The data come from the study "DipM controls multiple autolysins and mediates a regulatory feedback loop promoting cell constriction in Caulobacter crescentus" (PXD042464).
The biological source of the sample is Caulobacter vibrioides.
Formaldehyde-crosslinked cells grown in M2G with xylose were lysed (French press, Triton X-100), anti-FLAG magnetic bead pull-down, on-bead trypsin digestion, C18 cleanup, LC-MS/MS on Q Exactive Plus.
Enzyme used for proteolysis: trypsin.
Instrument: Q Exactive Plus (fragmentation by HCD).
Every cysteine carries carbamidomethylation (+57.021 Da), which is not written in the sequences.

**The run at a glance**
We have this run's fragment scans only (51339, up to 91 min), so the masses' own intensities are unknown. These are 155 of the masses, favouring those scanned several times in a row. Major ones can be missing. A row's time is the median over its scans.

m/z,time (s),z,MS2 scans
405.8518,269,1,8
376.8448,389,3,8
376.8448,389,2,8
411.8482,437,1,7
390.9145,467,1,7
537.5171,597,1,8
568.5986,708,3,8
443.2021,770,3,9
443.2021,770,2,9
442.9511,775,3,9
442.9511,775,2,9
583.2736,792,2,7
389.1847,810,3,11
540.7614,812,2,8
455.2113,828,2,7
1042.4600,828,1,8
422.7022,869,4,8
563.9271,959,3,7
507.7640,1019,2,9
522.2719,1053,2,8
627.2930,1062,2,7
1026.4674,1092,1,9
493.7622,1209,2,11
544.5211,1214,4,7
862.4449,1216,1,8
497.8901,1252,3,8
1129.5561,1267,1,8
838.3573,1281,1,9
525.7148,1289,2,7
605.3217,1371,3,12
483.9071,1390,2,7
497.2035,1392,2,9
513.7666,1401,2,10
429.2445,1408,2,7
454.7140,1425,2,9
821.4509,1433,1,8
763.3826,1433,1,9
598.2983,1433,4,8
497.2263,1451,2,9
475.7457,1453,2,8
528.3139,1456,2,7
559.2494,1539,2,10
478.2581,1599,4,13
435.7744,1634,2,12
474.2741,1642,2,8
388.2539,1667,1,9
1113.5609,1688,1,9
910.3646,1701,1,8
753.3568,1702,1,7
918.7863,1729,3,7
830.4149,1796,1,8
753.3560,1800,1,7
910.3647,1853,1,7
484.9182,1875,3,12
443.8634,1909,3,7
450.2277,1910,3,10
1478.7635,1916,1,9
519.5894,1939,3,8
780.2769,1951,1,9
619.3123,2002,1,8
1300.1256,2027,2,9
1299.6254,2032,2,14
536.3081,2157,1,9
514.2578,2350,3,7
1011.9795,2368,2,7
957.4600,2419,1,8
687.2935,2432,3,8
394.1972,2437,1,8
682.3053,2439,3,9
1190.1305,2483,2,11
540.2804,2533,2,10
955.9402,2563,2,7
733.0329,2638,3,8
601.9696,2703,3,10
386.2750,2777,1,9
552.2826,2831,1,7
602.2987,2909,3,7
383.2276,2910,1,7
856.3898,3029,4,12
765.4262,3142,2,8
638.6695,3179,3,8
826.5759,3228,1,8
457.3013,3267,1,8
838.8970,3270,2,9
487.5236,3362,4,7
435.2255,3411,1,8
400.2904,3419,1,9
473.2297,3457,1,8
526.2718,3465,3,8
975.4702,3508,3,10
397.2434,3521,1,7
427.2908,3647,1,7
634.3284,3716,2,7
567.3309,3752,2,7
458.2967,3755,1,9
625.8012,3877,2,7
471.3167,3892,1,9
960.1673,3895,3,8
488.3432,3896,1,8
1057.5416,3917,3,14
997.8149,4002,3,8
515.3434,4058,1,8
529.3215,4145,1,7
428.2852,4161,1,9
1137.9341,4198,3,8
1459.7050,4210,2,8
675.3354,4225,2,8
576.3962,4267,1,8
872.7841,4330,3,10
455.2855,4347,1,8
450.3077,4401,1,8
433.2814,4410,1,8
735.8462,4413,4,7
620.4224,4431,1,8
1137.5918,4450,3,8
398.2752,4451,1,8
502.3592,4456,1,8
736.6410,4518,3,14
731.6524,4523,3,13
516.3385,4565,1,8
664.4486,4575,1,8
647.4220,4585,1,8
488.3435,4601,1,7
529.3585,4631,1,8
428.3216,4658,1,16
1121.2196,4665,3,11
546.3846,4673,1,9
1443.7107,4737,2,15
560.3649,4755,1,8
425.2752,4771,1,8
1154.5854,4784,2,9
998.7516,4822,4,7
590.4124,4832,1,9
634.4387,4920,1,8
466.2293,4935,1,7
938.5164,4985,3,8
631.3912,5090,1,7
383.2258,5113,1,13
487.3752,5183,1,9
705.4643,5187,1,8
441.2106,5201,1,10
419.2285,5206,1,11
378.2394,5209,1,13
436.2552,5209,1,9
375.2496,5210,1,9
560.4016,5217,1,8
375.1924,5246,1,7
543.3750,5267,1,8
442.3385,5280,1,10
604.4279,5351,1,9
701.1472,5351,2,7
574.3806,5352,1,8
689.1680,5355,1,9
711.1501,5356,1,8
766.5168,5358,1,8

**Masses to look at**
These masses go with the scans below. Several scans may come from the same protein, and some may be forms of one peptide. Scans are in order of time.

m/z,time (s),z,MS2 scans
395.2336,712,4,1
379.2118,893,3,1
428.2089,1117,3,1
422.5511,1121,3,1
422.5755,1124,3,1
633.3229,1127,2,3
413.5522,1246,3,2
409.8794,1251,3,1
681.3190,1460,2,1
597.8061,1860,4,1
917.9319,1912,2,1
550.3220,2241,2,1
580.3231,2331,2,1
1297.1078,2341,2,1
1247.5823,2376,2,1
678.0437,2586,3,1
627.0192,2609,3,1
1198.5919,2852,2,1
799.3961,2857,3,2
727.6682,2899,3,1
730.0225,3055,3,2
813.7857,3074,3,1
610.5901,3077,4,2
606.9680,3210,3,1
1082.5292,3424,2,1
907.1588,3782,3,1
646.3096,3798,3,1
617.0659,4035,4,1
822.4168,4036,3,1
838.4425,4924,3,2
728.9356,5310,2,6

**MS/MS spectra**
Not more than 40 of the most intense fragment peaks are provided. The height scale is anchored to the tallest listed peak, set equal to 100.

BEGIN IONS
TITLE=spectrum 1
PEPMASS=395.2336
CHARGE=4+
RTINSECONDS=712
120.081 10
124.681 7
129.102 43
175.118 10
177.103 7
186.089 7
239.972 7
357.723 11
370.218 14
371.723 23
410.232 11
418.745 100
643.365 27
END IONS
Explained peaks: 175.12 is y1, 370.22 is y6++, 418.75 is y7++, 643.37 is b6, 371.72 is b7++, 410.23 is y7-NH3++, 177.10 is a2, 120.08 is imm(F)
Ranked matches: {"GFRPGKVPTAHVRR": 0.90}
Source protein: Trigger factor (tig, B8GX17)

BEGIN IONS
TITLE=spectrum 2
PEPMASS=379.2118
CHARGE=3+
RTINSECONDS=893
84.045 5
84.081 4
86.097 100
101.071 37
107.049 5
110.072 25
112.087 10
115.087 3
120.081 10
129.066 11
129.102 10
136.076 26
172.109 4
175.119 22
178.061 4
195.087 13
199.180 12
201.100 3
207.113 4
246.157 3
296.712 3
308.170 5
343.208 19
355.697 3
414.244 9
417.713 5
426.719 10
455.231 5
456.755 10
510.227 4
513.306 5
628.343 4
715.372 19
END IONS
Explained peaks: 175.12 is y1, 246.16 is y2, 343.21 is y3, 172.11 is y3++, 414.24 is y4, 513.31 is y5, 628.34 is y6, 715.37 is y7, 426.72 is y8++, 455.23 is y9++, 417.71 is y8-H2O++, 199.18 is a2, 195.09 is internal GH, 308.17 is internal LGH, 86.10 is imm(L/I), 110.07 is imm(H), 112.09 is imm(R-NH3)
Ranked matches: {"ILGHSDVAPAR": 0.99}
Source protein: N-acetylmuramoyl-L-alanine amidase (CCNA_02650, A0A0H3CAA9)

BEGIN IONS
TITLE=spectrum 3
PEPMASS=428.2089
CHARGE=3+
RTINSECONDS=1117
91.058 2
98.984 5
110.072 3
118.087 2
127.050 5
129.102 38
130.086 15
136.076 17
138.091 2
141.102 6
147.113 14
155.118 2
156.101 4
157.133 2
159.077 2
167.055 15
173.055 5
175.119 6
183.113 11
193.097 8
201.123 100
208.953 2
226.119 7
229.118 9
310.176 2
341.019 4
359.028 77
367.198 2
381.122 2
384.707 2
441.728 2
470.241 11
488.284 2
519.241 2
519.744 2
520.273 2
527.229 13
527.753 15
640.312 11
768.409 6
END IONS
Explained peaks: 147.11 is y1, 310.18 is y2, 367.20 is y3, 527.23 is y4, 640.31 is y5, 768.41 is y6, 384.71 is y6++, 441.73 is y7++, 470.24 is y8++, 527.75 is y9++, 229.12 is b2, 129.10 is y1-H2O, 130.09 is y1-NH3, 519.24 is y9-NH3++, 201.12 is a2, 173.06 is internal DG, 381.12 is internal CGY, 136.08 is imm(Y), 519.74 is y9-NH3++ iso1
Ranked matches: {"DLDGNKLCGYK": 0.99}
Source protein: Glyoxalase family protein (CCNA_00157, A0A0H3C5B2)

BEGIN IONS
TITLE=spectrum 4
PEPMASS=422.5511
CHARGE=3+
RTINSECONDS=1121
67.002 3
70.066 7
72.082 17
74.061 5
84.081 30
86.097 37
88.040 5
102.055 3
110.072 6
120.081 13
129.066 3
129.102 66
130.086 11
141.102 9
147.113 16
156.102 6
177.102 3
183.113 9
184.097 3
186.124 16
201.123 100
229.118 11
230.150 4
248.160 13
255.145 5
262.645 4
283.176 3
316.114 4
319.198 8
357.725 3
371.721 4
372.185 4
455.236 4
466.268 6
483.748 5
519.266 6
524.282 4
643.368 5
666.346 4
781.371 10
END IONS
Explained peaks: 147.11 is y1, 74.06 is y1++, 248.16 is y2, 319.20 is y3, 466.27 is y4, 666.35 is y6, 781.37 is y7, 455.24 is y8++, 483.75 is y9++, 519.27 is y10++, 229.12 is b2, 129.10 is y1-H2O, 130.09 is y1-NH3, 230.15 is y2-H2O, 88.04 is a1, 201.12 is a2, 129.07 is internal AG, 186.12 is internal GK, 316.11 is internal DAE, 372.19 is internal AGKD, 84.08 is imm(K-NH3), 86.10 is imm(L/I), 102.06 is imm(E), 120.08 is imm(F)
Ranked matches: {"DLAGKDAEFATK": 0.99}
Source protein: Trigger factor (tig, B8GX17)

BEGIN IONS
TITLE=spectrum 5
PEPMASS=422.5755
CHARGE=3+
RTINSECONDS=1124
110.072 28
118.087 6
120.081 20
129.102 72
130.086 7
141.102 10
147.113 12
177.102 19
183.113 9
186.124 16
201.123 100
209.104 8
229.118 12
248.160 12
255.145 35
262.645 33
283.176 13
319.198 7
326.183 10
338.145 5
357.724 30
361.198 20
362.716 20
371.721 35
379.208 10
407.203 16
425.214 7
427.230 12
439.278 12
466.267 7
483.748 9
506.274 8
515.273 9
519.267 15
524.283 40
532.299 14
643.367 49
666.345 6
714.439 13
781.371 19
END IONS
Against scan 1, the neutral mass is about 312.20 Da lighter. Recurring here: scan 1's b6 and b7++. Moved by the same mass, divided by the ion's charge: that scan's y7++ to 262.65 (y5++ here).
Explained peaks: 118.09 is y1, 255.15 is y2, 326.18 is y3, 427.23 is y4, 524.28 is y5, 262.65 is y5++, 361.20 is b3, 515.27 is b5, 643.37 is b6, 371.72 is b7++, 506.27 is y5-H2O, 362.72 is b7-H2O++, 177.10 is a2, 186.12 is internal GK, 209.10 is internal AH, 283.18 is internal PGK, 407.20 is internal PTAH, 439.28 is internal RPGK, 110.07 is imm(H), 120.08 is imm(F)
Ranked matches: {"GFRPGKVPTAHV": 0.99}
Source protein: Trigger factor (tig, B8GX17)

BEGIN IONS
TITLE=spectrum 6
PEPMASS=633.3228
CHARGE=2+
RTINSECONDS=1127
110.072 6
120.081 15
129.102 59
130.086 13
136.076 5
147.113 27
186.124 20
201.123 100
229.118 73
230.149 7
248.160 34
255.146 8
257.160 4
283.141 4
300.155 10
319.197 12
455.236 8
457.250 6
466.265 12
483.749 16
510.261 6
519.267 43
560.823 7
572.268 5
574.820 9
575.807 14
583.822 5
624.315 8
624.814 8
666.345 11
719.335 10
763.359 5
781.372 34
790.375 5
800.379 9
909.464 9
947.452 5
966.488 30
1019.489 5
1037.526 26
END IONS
The same neutral mass as scan 4, in a different charge state and at about the same time. Shared peaks include that scan's y2, y3, y4, y6, y7, y8++, y9++ and y10++.
Explained peaks: 147.11 is y1, 248.16 is y2, 319.20 is y3, 466.27 is y4, 666.35 is y6, 781.37 is y7, 909.46 is y8, 455.24 is y8++, 966.49 is y9, 483.75 is y9++, 1037.53 is y10, 519.27 is y10++, 575.81 is y11++, 229.12 is b2, 300.16 is b3, 800.38 is b8, 947.45 is b9, 129.10 is y1-H2O, 130.09 is y1-NH3, 230.15 is y2-H2O, 763.36 is y7-H2O, 510.26 is y10-H2O++, 201.12 is a2, 624.32 is precursor-H2O++, 624.81 is precursor-NH3++, 186.12 is internal GK, 257.16 is internal AGK, 120.08 is imm(F)
Ranked matches: {"DLAGKDAEFATK": 0.99}
Source protein: Trigger factor (tig, B8GX17)

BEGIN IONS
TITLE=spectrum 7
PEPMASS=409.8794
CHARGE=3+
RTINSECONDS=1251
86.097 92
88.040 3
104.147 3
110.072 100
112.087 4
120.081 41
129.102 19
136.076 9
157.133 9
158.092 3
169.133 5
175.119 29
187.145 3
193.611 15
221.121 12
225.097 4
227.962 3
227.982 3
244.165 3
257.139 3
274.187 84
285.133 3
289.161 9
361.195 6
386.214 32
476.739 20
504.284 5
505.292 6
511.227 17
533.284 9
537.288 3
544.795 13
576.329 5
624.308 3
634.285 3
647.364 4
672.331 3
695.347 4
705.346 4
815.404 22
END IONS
Explained peaks: 175.12 is y1, 289.16 is y3, 386.21 is y4, 193.61 is y4++, 533.28 is y5, 225.10 is b2, 511.23 is b5, 624.31 is b6, 695.35 is b7, 158.09 is y1-NH3, 86.10 is imm(L/I), 110.07 is imm(H), 112.09 is imm(R-NH3), 120.08 is imm(F)
Ranked matches: {"SHTGQIAFPGGR": 0.99}
Source protein: CoA pyrophosphatase (CCNA_00412, A0A0H3C5T9)

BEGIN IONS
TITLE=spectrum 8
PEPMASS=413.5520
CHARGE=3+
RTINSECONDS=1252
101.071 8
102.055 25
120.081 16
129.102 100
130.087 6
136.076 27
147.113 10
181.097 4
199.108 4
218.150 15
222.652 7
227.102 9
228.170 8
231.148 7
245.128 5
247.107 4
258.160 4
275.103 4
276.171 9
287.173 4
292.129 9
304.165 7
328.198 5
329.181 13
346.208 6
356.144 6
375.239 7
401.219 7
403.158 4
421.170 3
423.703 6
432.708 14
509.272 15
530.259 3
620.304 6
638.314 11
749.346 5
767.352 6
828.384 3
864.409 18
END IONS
Explained peaks: 147.11 is y1, 218.15 is y2, 346.21 is y3, 509.27 is y4, 638.31 is y5, 767.35 is y6, 864.41 is y7, 432.71 is y7++, 228.17 is b2, 375.24 is b3, 129.10 is y1-H2O, 130.09 is y1-NH3, 328.20 is y3-H2O, 329.18 is y3-NH3, 620.30 is y5-H2O, 749.35 is y6-H2O, 423.70 is y7-H2O++, 199.11 is internal PE-CO, 227.10 is internal PE, 245.13 is internal FP, 276.17 is internal KF, 292.13 is internal YQ, 356.14 is internal PEE, 403.16 is internal EYQ-H2O, 421.17 is internal EYQ, 101.07 is imm(Q), 102.06 is imm(E), 120.08 is imm(F), 136.08 is imm(Y)
Ranked matches: {"VKFPEEYQAK": 0.99}
Source protein: Trigger factor (tig, B8GX17)

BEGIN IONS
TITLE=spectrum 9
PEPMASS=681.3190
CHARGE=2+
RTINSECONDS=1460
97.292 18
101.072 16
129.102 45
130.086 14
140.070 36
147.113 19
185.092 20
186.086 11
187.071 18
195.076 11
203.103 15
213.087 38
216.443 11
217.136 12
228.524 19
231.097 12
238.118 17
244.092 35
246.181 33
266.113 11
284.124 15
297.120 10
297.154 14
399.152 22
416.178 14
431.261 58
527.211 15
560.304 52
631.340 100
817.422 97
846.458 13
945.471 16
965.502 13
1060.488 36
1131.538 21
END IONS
Explained peaks: 147.11 is y1, 246.18 is y2, 431.26 is y4, 560.30 is y5, 631.34 is y6, 817.42 is y7, 945.47 is y8, 1131.54 is y10, 231.10 is b2, 129.10 is y1-H2O, 130.09 is y1-NH3, 213.09 is b2-H2O, 284.12 is b3-H2O, 399.15 is b4-H2O, 527.21 is b5-H2O, 203.10 is a2, 186.09 is internal GQ, 187.07 is internal AD, 244.09 is internal DQ, 416.18 is internal TADQ, 101.07 is imm(Q)
Ranked matches: {"ETADQWAEGQVK": 0.99}
Source protein: GumN superfamily protein (CCNA_00732, A0A0H3C4G8)

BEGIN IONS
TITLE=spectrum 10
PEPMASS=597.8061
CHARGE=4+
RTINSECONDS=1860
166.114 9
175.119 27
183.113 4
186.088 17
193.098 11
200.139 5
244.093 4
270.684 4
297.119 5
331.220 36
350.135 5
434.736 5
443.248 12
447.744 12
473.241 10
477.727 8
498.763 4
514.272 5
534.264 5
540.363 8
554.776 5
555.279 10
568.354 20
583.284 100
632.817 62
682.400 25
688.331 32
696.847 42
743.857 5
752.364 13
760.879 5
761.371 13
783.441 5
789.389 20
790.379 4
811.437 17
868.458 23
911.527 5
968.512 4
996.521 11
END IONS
Explained peaks: 175.12 is y1, 331.22 is y2, 166.11 is y2++, 473.24 is y7++, 554.78 is y8++, 583.28 is y9++, 632.82 is y10++, 696.85 is y11++, 760.88 is y12++, 789.39 is y13++, 568.35 is b6, 682.40 is b7, 811.44 is b8, 868.46 is b9, 434.74 is b9++, 996.52 is b10, 498.76 is b10++, 688.33 is y11-NH3++, 752.36 is y12-NH3++, 540.36 is a6, 186.09 is internal GQ, 244.09 is internal NE, 350.14 is internal GYE
Ranked matches: {"AGLRGLNEGQQVGYELEQDRR": 0.99}
Source protein: Cold shock protein (cspC, D9HP82)

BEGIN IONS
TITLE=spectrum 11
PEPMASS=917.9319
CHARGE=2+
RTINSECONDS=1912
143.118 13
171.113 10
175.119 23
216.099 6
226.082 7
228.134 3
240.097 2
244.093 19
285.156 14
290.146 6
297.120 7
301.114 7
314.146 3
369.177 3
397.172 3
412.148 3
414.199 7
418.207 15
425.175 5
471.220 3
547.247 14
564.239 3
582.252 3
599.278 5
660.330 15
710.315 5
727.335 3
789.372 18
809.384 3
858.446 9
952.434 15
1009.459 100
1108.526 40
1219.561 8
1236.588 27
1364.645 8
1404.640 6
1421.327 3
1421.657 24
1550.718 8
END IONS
Explained peaks: 175.12 is y1, 290.15 is y2, 418.21 is y3, 547.25 is y4, 660.33 is y5, 789.37 is y6, 952.43 is y7, 1009.46 is y8, 1108.53 is y9, 1236.59 is y10, 1364.65 is y11, 1421.66 is y12, 1550.72 is y13, 171.11 is b2, 285.16 is b3, 414.20 is b4, 471.22 is b5, 599.28 is b6, 727.34 is b7, 1219.56 is y10-NH3, 1404.64 is y12-NH3, 397.17 is b4-NH3, 582.25 is b6-NH3, 710.32 is b7-NH3, 809.38 is b8-NH3, 143.12 is a2, 216.10 is internal NE-CO, 226.08 is internal NE-H2O, 228.13 is internal LN, 244.09 is internal NE, 301.11 is internal NEG, 314.15 is internal GQQ
Ranked matches: {"GLNEGQQVGYELEQDR": 0.99}
Source protein: Cold shock protein (cspC, D9HP82)

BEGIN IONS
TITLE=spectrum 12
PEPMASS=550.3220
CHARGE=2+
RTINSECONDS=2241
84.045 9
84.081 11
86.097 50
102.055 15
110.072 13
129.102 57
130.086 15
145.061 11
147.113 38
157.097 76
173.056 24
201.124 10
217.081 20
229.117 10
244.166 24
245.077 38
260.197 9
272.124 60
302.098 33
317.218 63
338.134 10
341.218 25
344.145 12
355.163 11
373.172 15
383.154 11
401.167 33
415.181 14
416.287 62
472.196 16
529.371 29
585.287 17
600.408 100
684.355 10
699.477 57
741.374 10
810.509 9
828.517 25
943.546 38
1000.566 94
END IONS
Explained peaks: none
Ranked matches: none found

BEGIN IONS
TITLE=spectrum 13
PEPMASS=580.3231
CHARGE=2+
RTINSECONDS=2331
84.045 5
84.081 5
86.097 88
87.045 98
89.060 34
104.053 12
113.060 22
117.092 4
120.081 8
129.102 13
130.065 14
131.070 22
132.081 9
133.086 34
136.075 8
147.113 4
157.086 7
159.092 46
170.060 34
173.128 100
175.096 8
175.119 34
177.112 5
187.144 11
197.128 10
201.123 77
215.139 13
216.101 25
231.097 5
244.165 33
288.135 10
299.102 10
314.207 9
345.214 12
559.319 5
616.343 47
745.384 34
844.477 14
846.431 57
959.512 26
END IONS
Explained peaks: 175.12 is y1, 559.32 is y5, 616.34 is y6, 745.38 is y7, 846.43 is y8, 959.51 is y9, 201.12 is b2, 314.21 is b3, 173.13 is a2, 187.14 is internal LT-CO, 197.13 is internal LT-H2O, 215.14 is internal LT, 231.10 is internal TE, 84.05 is imm(E-H2O), 86.10 is imm(L/I)
Ranked matches: {"SLLTEGGVLDR": 0.90}
Source protein: GumN superfamily protein (CCNA_00732, A0A0H3C4G8)

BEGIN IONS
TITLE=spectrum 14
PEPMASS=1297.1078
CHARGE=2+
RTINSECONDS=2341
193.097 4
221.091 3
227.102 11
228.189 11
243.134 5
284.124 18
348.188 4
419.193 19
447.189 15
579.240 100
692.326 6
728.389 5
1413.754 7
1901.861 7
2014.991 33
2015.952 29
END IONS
Explained peaks: 579.24 is y6, 692.33 is y7, 243.13 is b2, 728.39 is b6, 1413.75 is b12, 1901.86 is b16, 2014.99 is b17, 193.10 is internal GY-CO, 221.09 is internal GY, 227.10 is internal PE, 284.12 is internal PEG, 447.19 is internal PEGY
Ranked matches: {"IEEKEVSKDELLEEDDLPEGYGG": 0.60}
Source protein: Trigger factor (tig, B8GX17), if the peptide is right

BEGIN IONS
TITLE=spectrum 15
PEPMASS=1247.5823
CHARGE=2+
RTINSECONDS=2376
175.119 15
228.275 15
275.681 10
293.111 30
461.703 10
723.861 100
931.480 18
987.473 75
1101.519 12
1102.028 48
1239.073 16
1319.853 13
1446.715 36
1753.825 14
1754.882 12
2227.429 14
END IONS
Explained peaks: 175.12 is y1, 931.48 is y8, 1446.72 is y13, 723.86 is y13++, 987.47 is y18++, 1101.52 is y20++, 293.11 is b2, 1239.07 is precursor-NH3++
Ranked matches: {"YEVEPEVSDFAPAEPSRPMSTR": 0.60}
Source protein: Localization factor PodJL (podJ, B8GXA0), if the peptide is right

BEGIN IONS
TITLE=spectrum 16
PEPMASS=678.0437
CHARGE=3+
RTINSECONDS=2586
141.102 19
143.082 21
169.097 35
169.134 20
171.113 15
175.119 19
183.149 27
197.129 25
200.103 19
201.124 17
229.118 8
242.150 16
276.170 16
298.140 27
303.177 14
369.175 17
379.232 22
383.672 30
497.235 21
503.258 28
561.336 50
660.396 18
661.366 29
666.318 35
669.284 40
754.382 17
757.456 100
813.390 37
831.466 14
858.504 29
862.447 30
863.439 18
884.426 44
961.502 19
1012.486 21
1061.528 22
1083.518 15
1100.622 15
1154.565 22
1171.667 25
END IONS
Explained peaks: 175.12 is y1, 276.17 is y2, 561.34 is y5, 757.46 is y7, 379.23 is y7++, 858.50 is y8, 1100.62 is y10, 1171.67 is y11, 831.47 is y16++, 143.08 is b2, 242.15 is b3, 1061.53 is b11, 497.24 is b6-H2O
Ranked matches: {"AAVESGAFKAEITPVSVVTR": 0.99}
Source protein: Acetyl-CoA acetyltransferase (CCNA_00938, A0A0H3C4Z7)

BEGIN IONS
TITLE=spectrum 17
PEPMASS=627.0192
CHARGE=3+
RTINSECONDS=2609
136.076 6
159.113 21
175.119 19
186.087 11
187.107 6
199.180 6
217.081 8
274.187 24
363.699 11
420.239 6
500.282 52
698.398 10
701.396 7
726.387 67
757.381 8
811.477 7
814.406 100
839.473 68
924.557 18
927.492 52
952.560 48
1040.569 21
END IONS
Explained peaks: 175.12 is y1, 274.19 is y2, 500.28 is y4, 757.38 is y6, 814.41 is y7, 927.49 is y8, 1040.57 is y9, 726.39 is b7, 363.70 is b7++, 839.47 is b8, 420.24 is b8++, 952.56 is b9, 698.40 is a7, 811.48 is a8, 924.56 is a9, 186.09 is internal AN
Ranked matches: {"RLDGANVLIIGQEPEVR": 0.99}
Source protein: GumN superfamily protein (CCNA_00732, A0A0H3C4G8)

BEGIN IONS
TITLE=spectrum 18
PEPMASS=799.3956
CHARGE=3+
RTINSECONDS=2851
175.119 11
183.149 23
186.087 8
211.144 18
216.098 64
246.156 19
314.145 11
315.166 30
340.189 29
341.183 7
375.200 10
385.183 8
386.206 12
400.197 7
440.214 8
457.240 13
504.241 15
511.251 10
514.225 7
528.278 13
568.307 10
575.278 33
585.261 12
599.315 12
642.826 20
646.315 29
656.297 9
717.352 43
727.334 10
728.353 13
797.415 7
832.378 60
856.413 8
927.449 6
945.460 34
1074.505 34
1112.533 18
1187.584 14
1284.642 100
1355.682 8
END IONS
Explained peaks: 175.12 is y1, 246.16 is y2, 375.20 is y3, 504.24 is y4, 575.28 is y5, 646.32 is y6, 717.35 is y7, 832.38 is y8, 945.46 is y9, 1074.51 is y10, 1187.58 is y11, 1284.64 is y12, 642.83 is y12++, 1355.68 is y13, 216.10 is b2, 315.17 is b3, 386.21 is b4, 457.24 is b5, 528.28 is b6, 599.32 is b7, 728.35 is b8, 856.41 is b10, 927.45 is b11, 1112.53 is b13, 440.21 is b5-NH3, 511.25 is b6-NH3, 183.15 is internal PL-CO, 186.09 is internal AN, 211.14 is internal PL, 314.15 is internal AGAN, 340.19 is internal PLE
Ranked matches: {"TNVAAAAEAGANAPLEIDAAAEEAR": 0.99}
Source protein: Beta-barrel assembly machine (BAM) protein BamF (bamF, A0A0H3C6G4)

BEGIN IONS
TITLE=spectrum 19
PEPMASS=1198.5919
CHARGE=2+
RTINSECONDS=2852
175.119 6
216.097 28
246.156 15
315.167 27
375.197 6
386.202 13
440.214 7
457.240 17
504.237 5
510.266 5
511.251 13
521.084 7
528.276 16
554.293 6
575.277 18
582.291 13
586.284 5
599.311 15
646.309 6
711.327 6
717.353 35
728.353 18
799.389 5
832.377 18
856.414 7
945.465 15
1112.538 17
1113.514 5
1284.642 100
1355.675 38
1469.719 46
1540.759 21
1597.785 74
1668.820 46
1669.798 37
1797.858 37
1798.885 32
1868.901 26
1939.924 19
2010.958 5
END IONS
Same neutral mass as scan 18, in a different charge state and at about the same time. Recurring here: that scan's y4, y5, y6, y7, y8, y9, y12 and y13.
Explained peaks: 175.12 is y1, 246.16 is y2, 375.20 is y3, 504.24 is y4, 575.28 is y5, 646.31 is y6, 717.35 is y7, 832.38 is y8, 945.47 is y9, 1284.64 is y12, 1355.68 is y13, 1469.72 is y14, 1540.76 is y15, 1597.79 is y16, 1668.82 is y17, 1797.86 is y18, 1868.90 is y19, 1939.92 is y20, 2010.96 is y21, 216.10 is b2, 315.17 is b3, 386.20 is b4, 457.24 is b5, 528.28 is b6, 599.31 is b7, 728.35 is b8, 799.39 is b9, 856.41 is b10, 1112.54 is b13, 440.21 is b5-NH3, 510.27 is b6-H2O, 511.25 is b6-NH3, 582.29 is b7-NH3, 711.33 is b8-NH3
Ranked matches: {"TNVAAAAEAGANAPLEIDAAAEEAR": 0.99}
Source protein: Beta-barrel assembly machine (BAM) protein BamF (bamF, A0A0H3C6G4)

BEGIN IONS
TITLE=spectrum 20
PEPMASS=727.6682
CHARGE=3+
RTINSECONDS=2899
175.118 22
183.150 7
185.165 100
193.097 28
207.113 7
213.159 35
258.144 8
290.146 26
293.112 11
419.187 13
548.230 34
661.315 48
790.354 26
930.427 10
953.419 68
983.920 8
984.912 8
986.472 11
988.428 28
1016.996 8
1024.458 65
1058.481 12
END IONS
Explained peaks: 175.12 is y1, 290.15 is y2, 419.19 is y3, 548.23 is y4, 661.32 is y5, 790.35 is y6, 953.42 is y7, 1024.46 is y8, 258.14 is b3, 1058.48 is b11, 293.11 is internal YE
Ranked matches: {"SGLSGLNEGDQVAYELEEDR": 0.99}
Source protein: Cold shock protein (cspC, D9HP82)

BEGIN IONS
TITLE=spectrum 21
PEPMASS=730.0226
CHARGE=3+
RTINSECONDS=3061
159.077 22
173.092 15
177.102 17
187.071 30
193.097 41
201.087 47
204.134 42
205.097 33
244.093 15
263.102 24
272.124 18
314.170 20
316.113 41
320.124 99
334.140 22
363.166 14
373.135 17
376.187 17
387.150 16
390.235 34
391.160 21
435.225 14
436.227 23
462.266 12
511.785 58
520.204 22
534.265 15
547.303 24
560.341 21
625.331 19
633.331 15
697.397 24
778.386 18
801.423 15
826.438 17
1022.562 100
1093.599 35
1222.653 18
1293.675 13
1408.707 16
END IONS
Explained peaks: 204.13 is y2, 390.24 is y4, 560.34 is y6, 697.40 is y7, 826.44 is y8, 1022.56 is y10, 511.79 is y10++, 1093.60 is y11, 547.30 is y11++, 1222.65 is y12, 1293.68 is y13, 1408.71 is y14, 778.39 is y15++, 205.10 is b2, 320.12 is b3, 391.16 is b4, 520.20 is b5, 177.10 is a2, 363.17 is a4, 159.08 is internal DA-CO, 173.09 is internal AE-CO, 187.07 is internal DA, 201.09 is internal AE, 244.09 is internal GDA, 263.10 is internal FD, 272.12 is internal AEA, 314.17 is internal AEL, 316.11 is internal DAE, 334.14 is internal FDA, 373.14 is internal GDAE, 376.19 is internal LFD, 387.15 is internal DAEA, 534.27 is internal PVEHA, 633.33 is internal PVEHAV
Ranked matches: {"FGDAELFDAEAPVEHAVSVGK": 0.99}
Source protein: DUF2849 domain-containing protein (CCNA_01176, A0A0H3C8U1)

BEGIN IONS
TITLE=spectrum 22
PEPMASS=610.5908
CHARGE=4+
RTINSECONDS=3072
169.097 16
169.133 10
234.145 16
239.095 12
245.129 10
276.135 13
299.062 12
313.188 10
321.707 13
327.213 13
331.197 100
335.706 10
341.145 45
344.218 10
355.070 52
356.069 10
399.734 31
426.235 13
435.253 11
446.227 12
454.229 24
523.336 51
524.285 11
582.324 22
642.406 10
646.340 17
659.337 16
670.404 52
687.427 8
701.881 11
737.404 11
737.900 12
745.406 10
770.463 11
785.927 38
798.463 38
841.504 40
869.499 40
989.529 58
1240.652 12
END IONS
Explained peaks: 234.15 is y2, 331.20 is y3, 446.23 is y4, 646.34 is y6, 745.41 is y7, 989.53 is y9, 701.88 is y13++, 737.40 is y14++, 785.93 is y15++, 524.29 is y15+++, 327.21 is b3, 523.34 is b5, 670.40 is b6, 335.71 is b6++, 798.46 is b7, 399.73 is b7++, 869.50 is b8, 435.25 is b8++, 313.19 is y3-H2O, 642.41 is a6, 770.46 is a7, 841.50 is a8, 169.10 is internal AP, 245.13 is internal PF, 276.14 is internal FQ, 341.15 is internal PAGD, 454.23 is internal PAGDL, 582.32 is internal PAGDLK, 659.34 is internal PFVSID, 737.90 is y14++ iso1
Ranked matches: {"AVRPVFQAPAGDLKPFVSIDPSK": 0.99}
Source protein: Homoserine dehydrogenase (CCNA_01447, A0A0H3C7Y3)

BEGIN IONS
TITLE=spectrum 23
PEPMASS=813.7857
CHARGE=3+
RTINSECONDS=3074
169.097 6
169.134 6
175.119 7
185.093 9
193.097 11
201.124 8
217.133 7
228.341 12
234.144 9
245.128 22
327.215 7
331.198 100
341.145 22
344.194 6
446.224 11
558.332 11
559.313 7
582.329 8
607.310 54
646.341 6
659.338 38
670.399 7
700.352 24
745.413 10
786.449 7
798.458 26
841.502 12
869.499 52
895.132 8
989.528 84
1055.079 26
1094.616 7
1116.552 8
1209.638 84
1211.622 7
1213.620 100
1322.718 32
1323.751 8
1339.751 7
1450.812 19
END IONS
Same neutral mass as scan 22, in a different charge state and at about the same time. The peaks in common include that scan's b7, b8, y2, y3, y4, y6, y7 and y9.
Explained peaks: 234.14 is y2, 331.20 is y3, 446.22 is y4, 559.31 is y5, 646.34 is y6, 745.41 is y7, 989.53 is y9, 327.22 is b3, 670.40 is b6, 798.46 is b7, 869.50 is b8, 1094.62 is b11, 1209.64 is b12, 1322.72 is b13, 1450.81 is b14, 1055.08 is b20++, 841.50 is a8, 169.10 is internal AP, 185.09 is internal PS, 201.12 is internal SI, 217.13 is internal PF-CO, 245.13 is internal PF, 341.15 is internal PAGD, 344.19 is internal PVF, 582.33 is internal PAGDLK, 659.34 is internal PFVSID
Ranked matches: {"AVRPVFQAPAGDLKPFVSIDPSK": 0.99}
Source protein: Homoserine dehydrogenase (CCNA_01447, A0A0H3C7Y3)

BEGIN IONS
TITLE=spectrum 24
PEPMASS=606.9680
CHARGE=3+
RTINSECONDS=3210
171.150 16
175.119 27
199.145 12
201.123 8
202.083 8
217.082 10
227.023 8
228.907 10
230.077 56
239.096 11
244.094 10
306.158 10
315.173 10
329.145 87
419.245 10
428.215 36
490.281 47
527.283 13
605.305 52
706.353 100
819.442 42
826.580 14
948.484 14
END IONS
Explained peaks: 175.12 is y1, 306.16 is y2, 419.25 is y3, 490.28 is y4, 605.31 is y5, 706.35 is y6, 819.44 is y7, 948.48 is y8, 230.08 is b2, 329.15 is b3, 428.22 is b4, 527.28 is b5, 202.08 is a2, 171.15 is internal VV-CO, 199.15 is internal VV, 201.12 is internal VT, 217.08 is internal TD, 244.09 is internal DQ
Ranked matches: {"NDVVVTDQELTDAIMR": 0.99}
Source protein: Trigger factor (tig, B8GX17)

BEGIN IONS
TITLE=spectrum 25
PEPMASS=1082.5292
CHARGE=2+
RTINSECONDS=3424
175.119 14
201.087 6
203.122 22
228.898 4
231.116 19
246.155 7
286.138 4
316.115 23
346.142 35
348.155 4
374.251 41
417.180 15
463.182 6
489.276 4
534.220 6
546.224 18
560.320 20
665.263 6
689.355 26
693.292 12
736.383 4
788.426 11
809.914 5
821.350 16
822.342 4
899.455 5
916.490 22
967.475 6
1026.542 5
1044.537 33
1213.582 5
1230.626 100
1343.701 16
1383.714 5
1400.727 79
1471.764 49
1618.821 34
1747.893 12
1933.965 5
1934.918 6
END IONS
Explained peaks: 175.12 is y1, 246.16 is y2, 374.25 is y3, 489.28 is y4, 560.32 is y5, 689.36 is y6, 788.43 is y7, 916.49 is y8, 1044.54 is y9, 1230.63 is y10, 1343.70 is y11, 1400.73 is y12, 1471.76 is y13, 736.38 is y13++, 1618.82 is y14, 809.91 is y14++, 1747.89 is y15, 1933.97 is y17, 967.48 is y17++, 231.12 is b2, 346.14 is b3, 417.18 is b4, 546.22 is b5, 693.29 is b6, 821.35 is b8, 899.46 is y8-NH3, 1026.54 is y9-H2O, 1213.58 is y10-NH3, 1383.71 is y12-NH3, 203.12 is a2, 201.09 is internal AE, 286.14 is internal VDA, 316.12 is internal DAE, 348.16 is internal AEF, 463.18 is internal DAEF
Ranked matches: {"MVDAEFAGIWQQVEADKAR": 0.99}
Source protein: Trigger factor (tig, B8GX17)

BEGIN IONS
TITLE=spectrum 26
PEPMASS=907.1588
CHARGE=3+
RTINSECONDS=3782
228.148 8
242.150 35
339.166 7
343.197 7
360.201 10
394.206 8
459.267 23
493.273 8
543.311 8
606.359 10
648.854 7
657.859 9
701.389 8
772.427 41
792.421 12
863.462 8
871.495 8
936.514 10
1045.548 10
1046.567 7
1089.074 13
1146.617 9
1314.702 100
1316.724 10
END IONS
Explained peaks: 360.20 is y4, 459.27 is y5, 701.39 is y7, 772.43 is y8, 871.50 is y9, 1045.55 is y11, 1146.62 is y12, 1314.70 is y14, 657.86 is y14++, 1089.07 is y23++, 242.15 is b2, 343.20 is b3, 543.31 is b5, 936.51 is b9, 648.85 is y14-H2O++, 1316.72 is b13-H2O, 394.21 is internal PPAQ, 493.27 is internal PPAQV, 606.36 is internal PPAQVI
Ranked matches: {"LQTLSPPAQVIGEAPATSSVAEIVGGAR": 0.90}
Source protein: Phospho-2-dehydro-3-deoxyheptonate aldolase (CCNA_01463, A0A0H3C6M7)

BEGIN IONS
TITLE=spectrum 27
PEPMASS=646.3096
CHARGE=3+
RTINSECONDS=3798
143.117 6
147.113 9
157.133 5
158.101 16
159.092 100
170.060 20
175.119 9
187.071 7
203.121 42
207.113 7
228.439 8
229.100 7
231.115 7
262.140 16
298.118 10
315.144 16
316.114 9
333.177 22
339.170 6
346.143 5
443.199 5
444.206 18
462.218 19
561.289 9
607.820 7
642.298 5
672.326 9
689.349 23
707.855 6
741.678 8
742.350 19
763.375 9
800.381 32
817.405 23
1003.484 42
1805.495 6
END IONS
Against scan 25, the neutral mass is about 227.14 Da lighter. Shared peaks include that scan's b2 and b3. Shifted by that mass: that scan's y3 to 147.11 (y1 here), y4 to 262.14 (y2 here), y5 to 333.18 (y3 here), y6 to 462.22 (y4 here), y7 to 561.29 (y5 here).
Explained peaks: 147.11 is y1, 262.14 is y2, 333.18 is y3, 462.22 is y4, 561.29 is y5, 689.35 is y6, 817.41 is y7, 1003.48 is y8, 231.12 is b2, 346.14 is b3, 444.21 is y4-H2O, 672.33 is y6-NH3, 800.38 is y7-NH3, 203.12 is a2, 187.07 is internal DA, 315.14 is internal WQ, 316.11 is internal DAE, 159.09 is imm(W)
Ranked matches: {"MVDAEFAGIWQQVEADK": 0.99}
Source protein: Trigger factor (tig, B8GX17)

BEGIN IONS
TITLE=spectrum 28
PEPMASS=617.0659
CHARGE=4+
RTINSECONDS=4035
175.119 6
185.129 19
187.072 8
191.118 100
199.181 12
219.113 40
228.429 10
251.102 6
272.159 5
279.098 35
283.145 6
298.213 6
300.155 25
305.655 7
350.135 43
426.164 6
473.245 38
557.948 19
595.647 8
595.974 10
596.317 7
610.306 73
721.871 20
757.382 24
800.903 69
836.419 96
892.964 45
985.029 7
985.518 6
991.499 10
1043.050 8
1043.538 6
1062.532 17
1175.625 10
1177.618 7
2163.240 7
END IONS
Explained peaks: 175.12 is y1, 473.25 is y5, 610.31 is y6, 305.66 is y6++, 721.87 is y13++, 757.38 is y14++, 800.90 is y15++, 836.42 is y16++, 557.95 is y16+++, 892.96 is y17++, 595.65 is y17+++, 985.03 is y19++, 219.11 is b2, 1062.53 is b11-H2O, 191.12 is a2, 185.13 is internal AL, 187.07 is internal DA, 251.10 is internal YD-CO, 272.16 is internal LAS, 279.10 is internal YD, 298.21 is internal ALL, 300.16 is internal DAL, 350.14 is internal YDA, 426.16 is internal FYD
Ranked matches: {"AFYDALLASAGFRPLFDHPSGGR": 0.90}
Source protein: Glyoxalase family protein (CCNA_00157, A0A0H3C5B2)

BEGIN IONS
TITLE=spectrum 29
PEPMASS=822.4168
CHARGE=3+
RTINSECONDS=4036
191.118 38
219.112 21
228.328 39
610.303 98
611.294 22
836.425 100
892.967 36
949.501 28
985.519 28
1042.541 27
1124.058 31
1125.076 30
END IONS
Same neutral mass as scan 28, at another charge and at about the same time. Shared peaks include scan 28's b2, y6, y16++ and y17++.
Explained peaks: 610.30 is y6, 836.43 is y16++, 892.97 is y17++, 949.50 is y18++, 1042.54 is y20++, 1124.06 is y21++, 219.11 is b2, 191.12 is a2
Ranked matches: {"AFYDALLASAGFRPLFDHPSGGR": 0.90}
Source protein: Glyoxalase family protein (CCNA_00157, A0A0H3C5B2)

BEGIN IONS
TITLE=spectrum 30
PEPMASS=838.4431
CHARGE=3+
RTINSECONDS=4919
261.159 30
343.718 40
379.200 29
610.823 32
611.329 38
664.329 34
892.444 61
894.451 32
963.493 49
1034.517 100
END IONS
Explained peaks: 379.20 is y3, 664.33 is y6, 892.44 is y8, 1034.52 is y10, 261.16 is b2
Ranked matches: {"IFLQGPGAGAGPTAAAVAADIADVMTK": 0.60}
Source protein: Homoserine dehydrogenase (CCNA_01447, A0A0H3C7Y3), if the peptide is right

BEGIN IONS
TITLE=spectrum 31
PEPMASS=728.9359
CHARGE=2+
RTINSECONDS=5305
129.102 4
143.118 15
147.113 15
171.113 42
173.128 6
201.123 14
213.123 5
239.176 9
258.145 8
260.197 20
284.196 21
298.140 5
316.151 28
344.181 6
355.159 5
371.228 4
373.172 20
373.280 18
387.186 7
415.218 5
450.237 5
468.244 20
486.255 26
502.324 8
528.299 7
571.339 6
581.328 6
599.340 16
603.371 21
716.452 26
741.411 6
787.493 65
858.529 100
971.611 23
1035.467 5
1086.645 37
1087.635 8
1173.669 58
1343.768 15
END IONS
Explained peaks: 147.11 is y1, 260.20 is y2, 373.28 is y3, 502.32 is y4, 603.37 is y5, 716.45 is y6, 787.49 is y7, 858.53 is y8, 971.61 is y9, 1086.65 is y10, 1173.67 is y11, 1343.77 is y13, 171.11 is b2, 284.20 is b3, 371.23 is b4, 486.26 is b5, 599.34 is b6, 741.41 is b8, 129.10 is y1-H2O, 468.24 is b5-H2O, 581.33 is b6-H2O, 143.12 is a2, 173.13 is internal LS-CO, 201.12 is internal LS, 258.15 is internal GLS, 298.14 is internal LSD-H2O, 316.15 is internal LSD, 344.18 is internal LTE, 373.17 is internal GLSD, 387.19 is internal SDLA, 415.22 is internal ALTE
Ranked matches: {"LGLSDLAALTELLK": 0.99}
Source protein: Trigger factor (tig, B8GX17)

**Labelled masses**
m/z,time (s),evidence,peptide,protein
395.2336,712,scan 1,GFRPGKVPTAHVRR,tig
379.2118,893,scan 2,ILGHSDVAPAR,N-acetylmuramoyl-L-alanine amidase (A0A0H3CAA9)
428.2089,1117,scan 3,DLDGNKLCGYK,Glyoxalase family protein (A0A0H3C5B2)
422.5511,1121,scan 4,DLAGKDAEFATK,tig
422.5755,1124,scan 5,GFRPGKVPTAHV,tig
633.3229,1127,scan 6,DLAGKDAEFATK,tig
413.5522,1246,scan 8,VKFPEEYQAK,tig
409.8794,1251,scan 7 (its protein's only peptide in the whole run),SHTGQIAFPGGR,CoA pyrophosphatase (A0A0H3C5T9) (rests on one peptide)
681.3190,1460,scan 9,ETADQWAEGQVK,GumN superfamily protein (A0A0H3C4G8)
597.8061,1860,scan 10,AGLRGLNEGQQVGYELEQDRR,cspC
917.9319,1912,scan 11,GLNEGQQVGYELEQDR,cspC
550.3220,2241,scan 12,unknown,-
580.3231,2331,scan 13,SLLTEGGVLDR,GumN superfamily protein (A0A0H3C4G8)
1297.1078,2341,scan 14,IEEKEVSKDELLEEDDLPEGYGG (uncertain),"tig, if the peptide is right"
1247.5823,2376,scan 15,YEVEPEVSDFAPAEPSRPMSTR (uncertain),"podJ, if the peptide is right"
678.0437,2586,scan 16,AAVESGAFKAEITPVSVVTR,Acetyl-CoA acetyltransferase (A0A0H3C4Z7)
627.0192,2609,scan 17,RLDGANVLIIGQEPEVR,GumN superfamily protein (A0A0H3C4G8)
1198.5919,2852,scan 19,TNVAAAAEAGANAPLEIDAAAEEAR,bamF
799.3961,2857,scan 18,TNVAAAAEAGANAPLEIDAAAEEAR,bamF
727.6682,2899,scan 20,SGLSGLNEGDQVAYELEEDR,cspC
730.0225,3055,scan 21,FGDAELFDAEAPVEHAVSVGK,DUF2849 domain-containing protein (A0A0H3C8U1)
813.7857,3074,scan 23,AVRPVFQAPAGDLKPFVSIDPSK,Homoserine dehydrogenase (A0A0H3C7Y3)
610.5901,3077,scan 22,AVRPVFQAPAGDLKPFVSIDPSK,Homoserine dehydrogenase (A0A0H3C7Y3)
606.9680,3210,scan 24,NDVVVTDQELTDAIMR,tig
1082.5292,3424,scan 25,MVDAEFAGIWQQVEADKAR,tig
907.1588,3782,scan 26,LQTLSPPAQVIGEAPATSSVAEIVGGAR,Phospho-2-dehydro-3-deoxyheptonate aldolase (A0A0H3C6M7)
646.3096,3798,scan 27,MVDAEFAGIWQQVEADK,tig
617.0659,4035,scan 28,AFYDALLASAGFRPLFDHPSGGR,Glyoxalase family protein (A0A0H3C5B2)
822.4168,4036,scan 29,AFYDALLASAGFRPLFDHPSGGR,Glyoxalase family protein (A0A0H3C5B2)
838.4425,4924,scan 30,IFLQGPGAGAGPTAAAVAADIADVMTK (uncertain),"Homoserine dehydrogenase (A0A0H3C7Y3), if the peptide is right"
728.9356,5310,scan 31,LGLSDLAALTELLK,tig

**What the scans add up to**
- Scans 1, 4, 5, 6, 8, 24, 25, 27 and 31: 8 peptides of Trigger factor (tig, B8GX17). These scans cover residues 43-56, 223-244, 264-277, 312-330 and 370-385 of its 452 residues. Scan 14 may belong here too.
- Scans 3, 28 and 29: 2 peptides of Glyoxalase family protein (CCNA_00157, A0A0H3C5B2). These scans cover residues 19-41 and 111-121 of its 123 residues.
- Scans 9, 13 and 17: 3 peptides of GumN superfamily protein (CCNA_00732, A0A0H3C4G8). These scans cover residues 113-129, 265-276 and 328-338 of its 350 residues.
- Scans 10, 11 and 20: 3 peptides of Cold shock protein (cspC, D9HP82). These scans cover residues 37-56 and 144-164 of its 176 residues.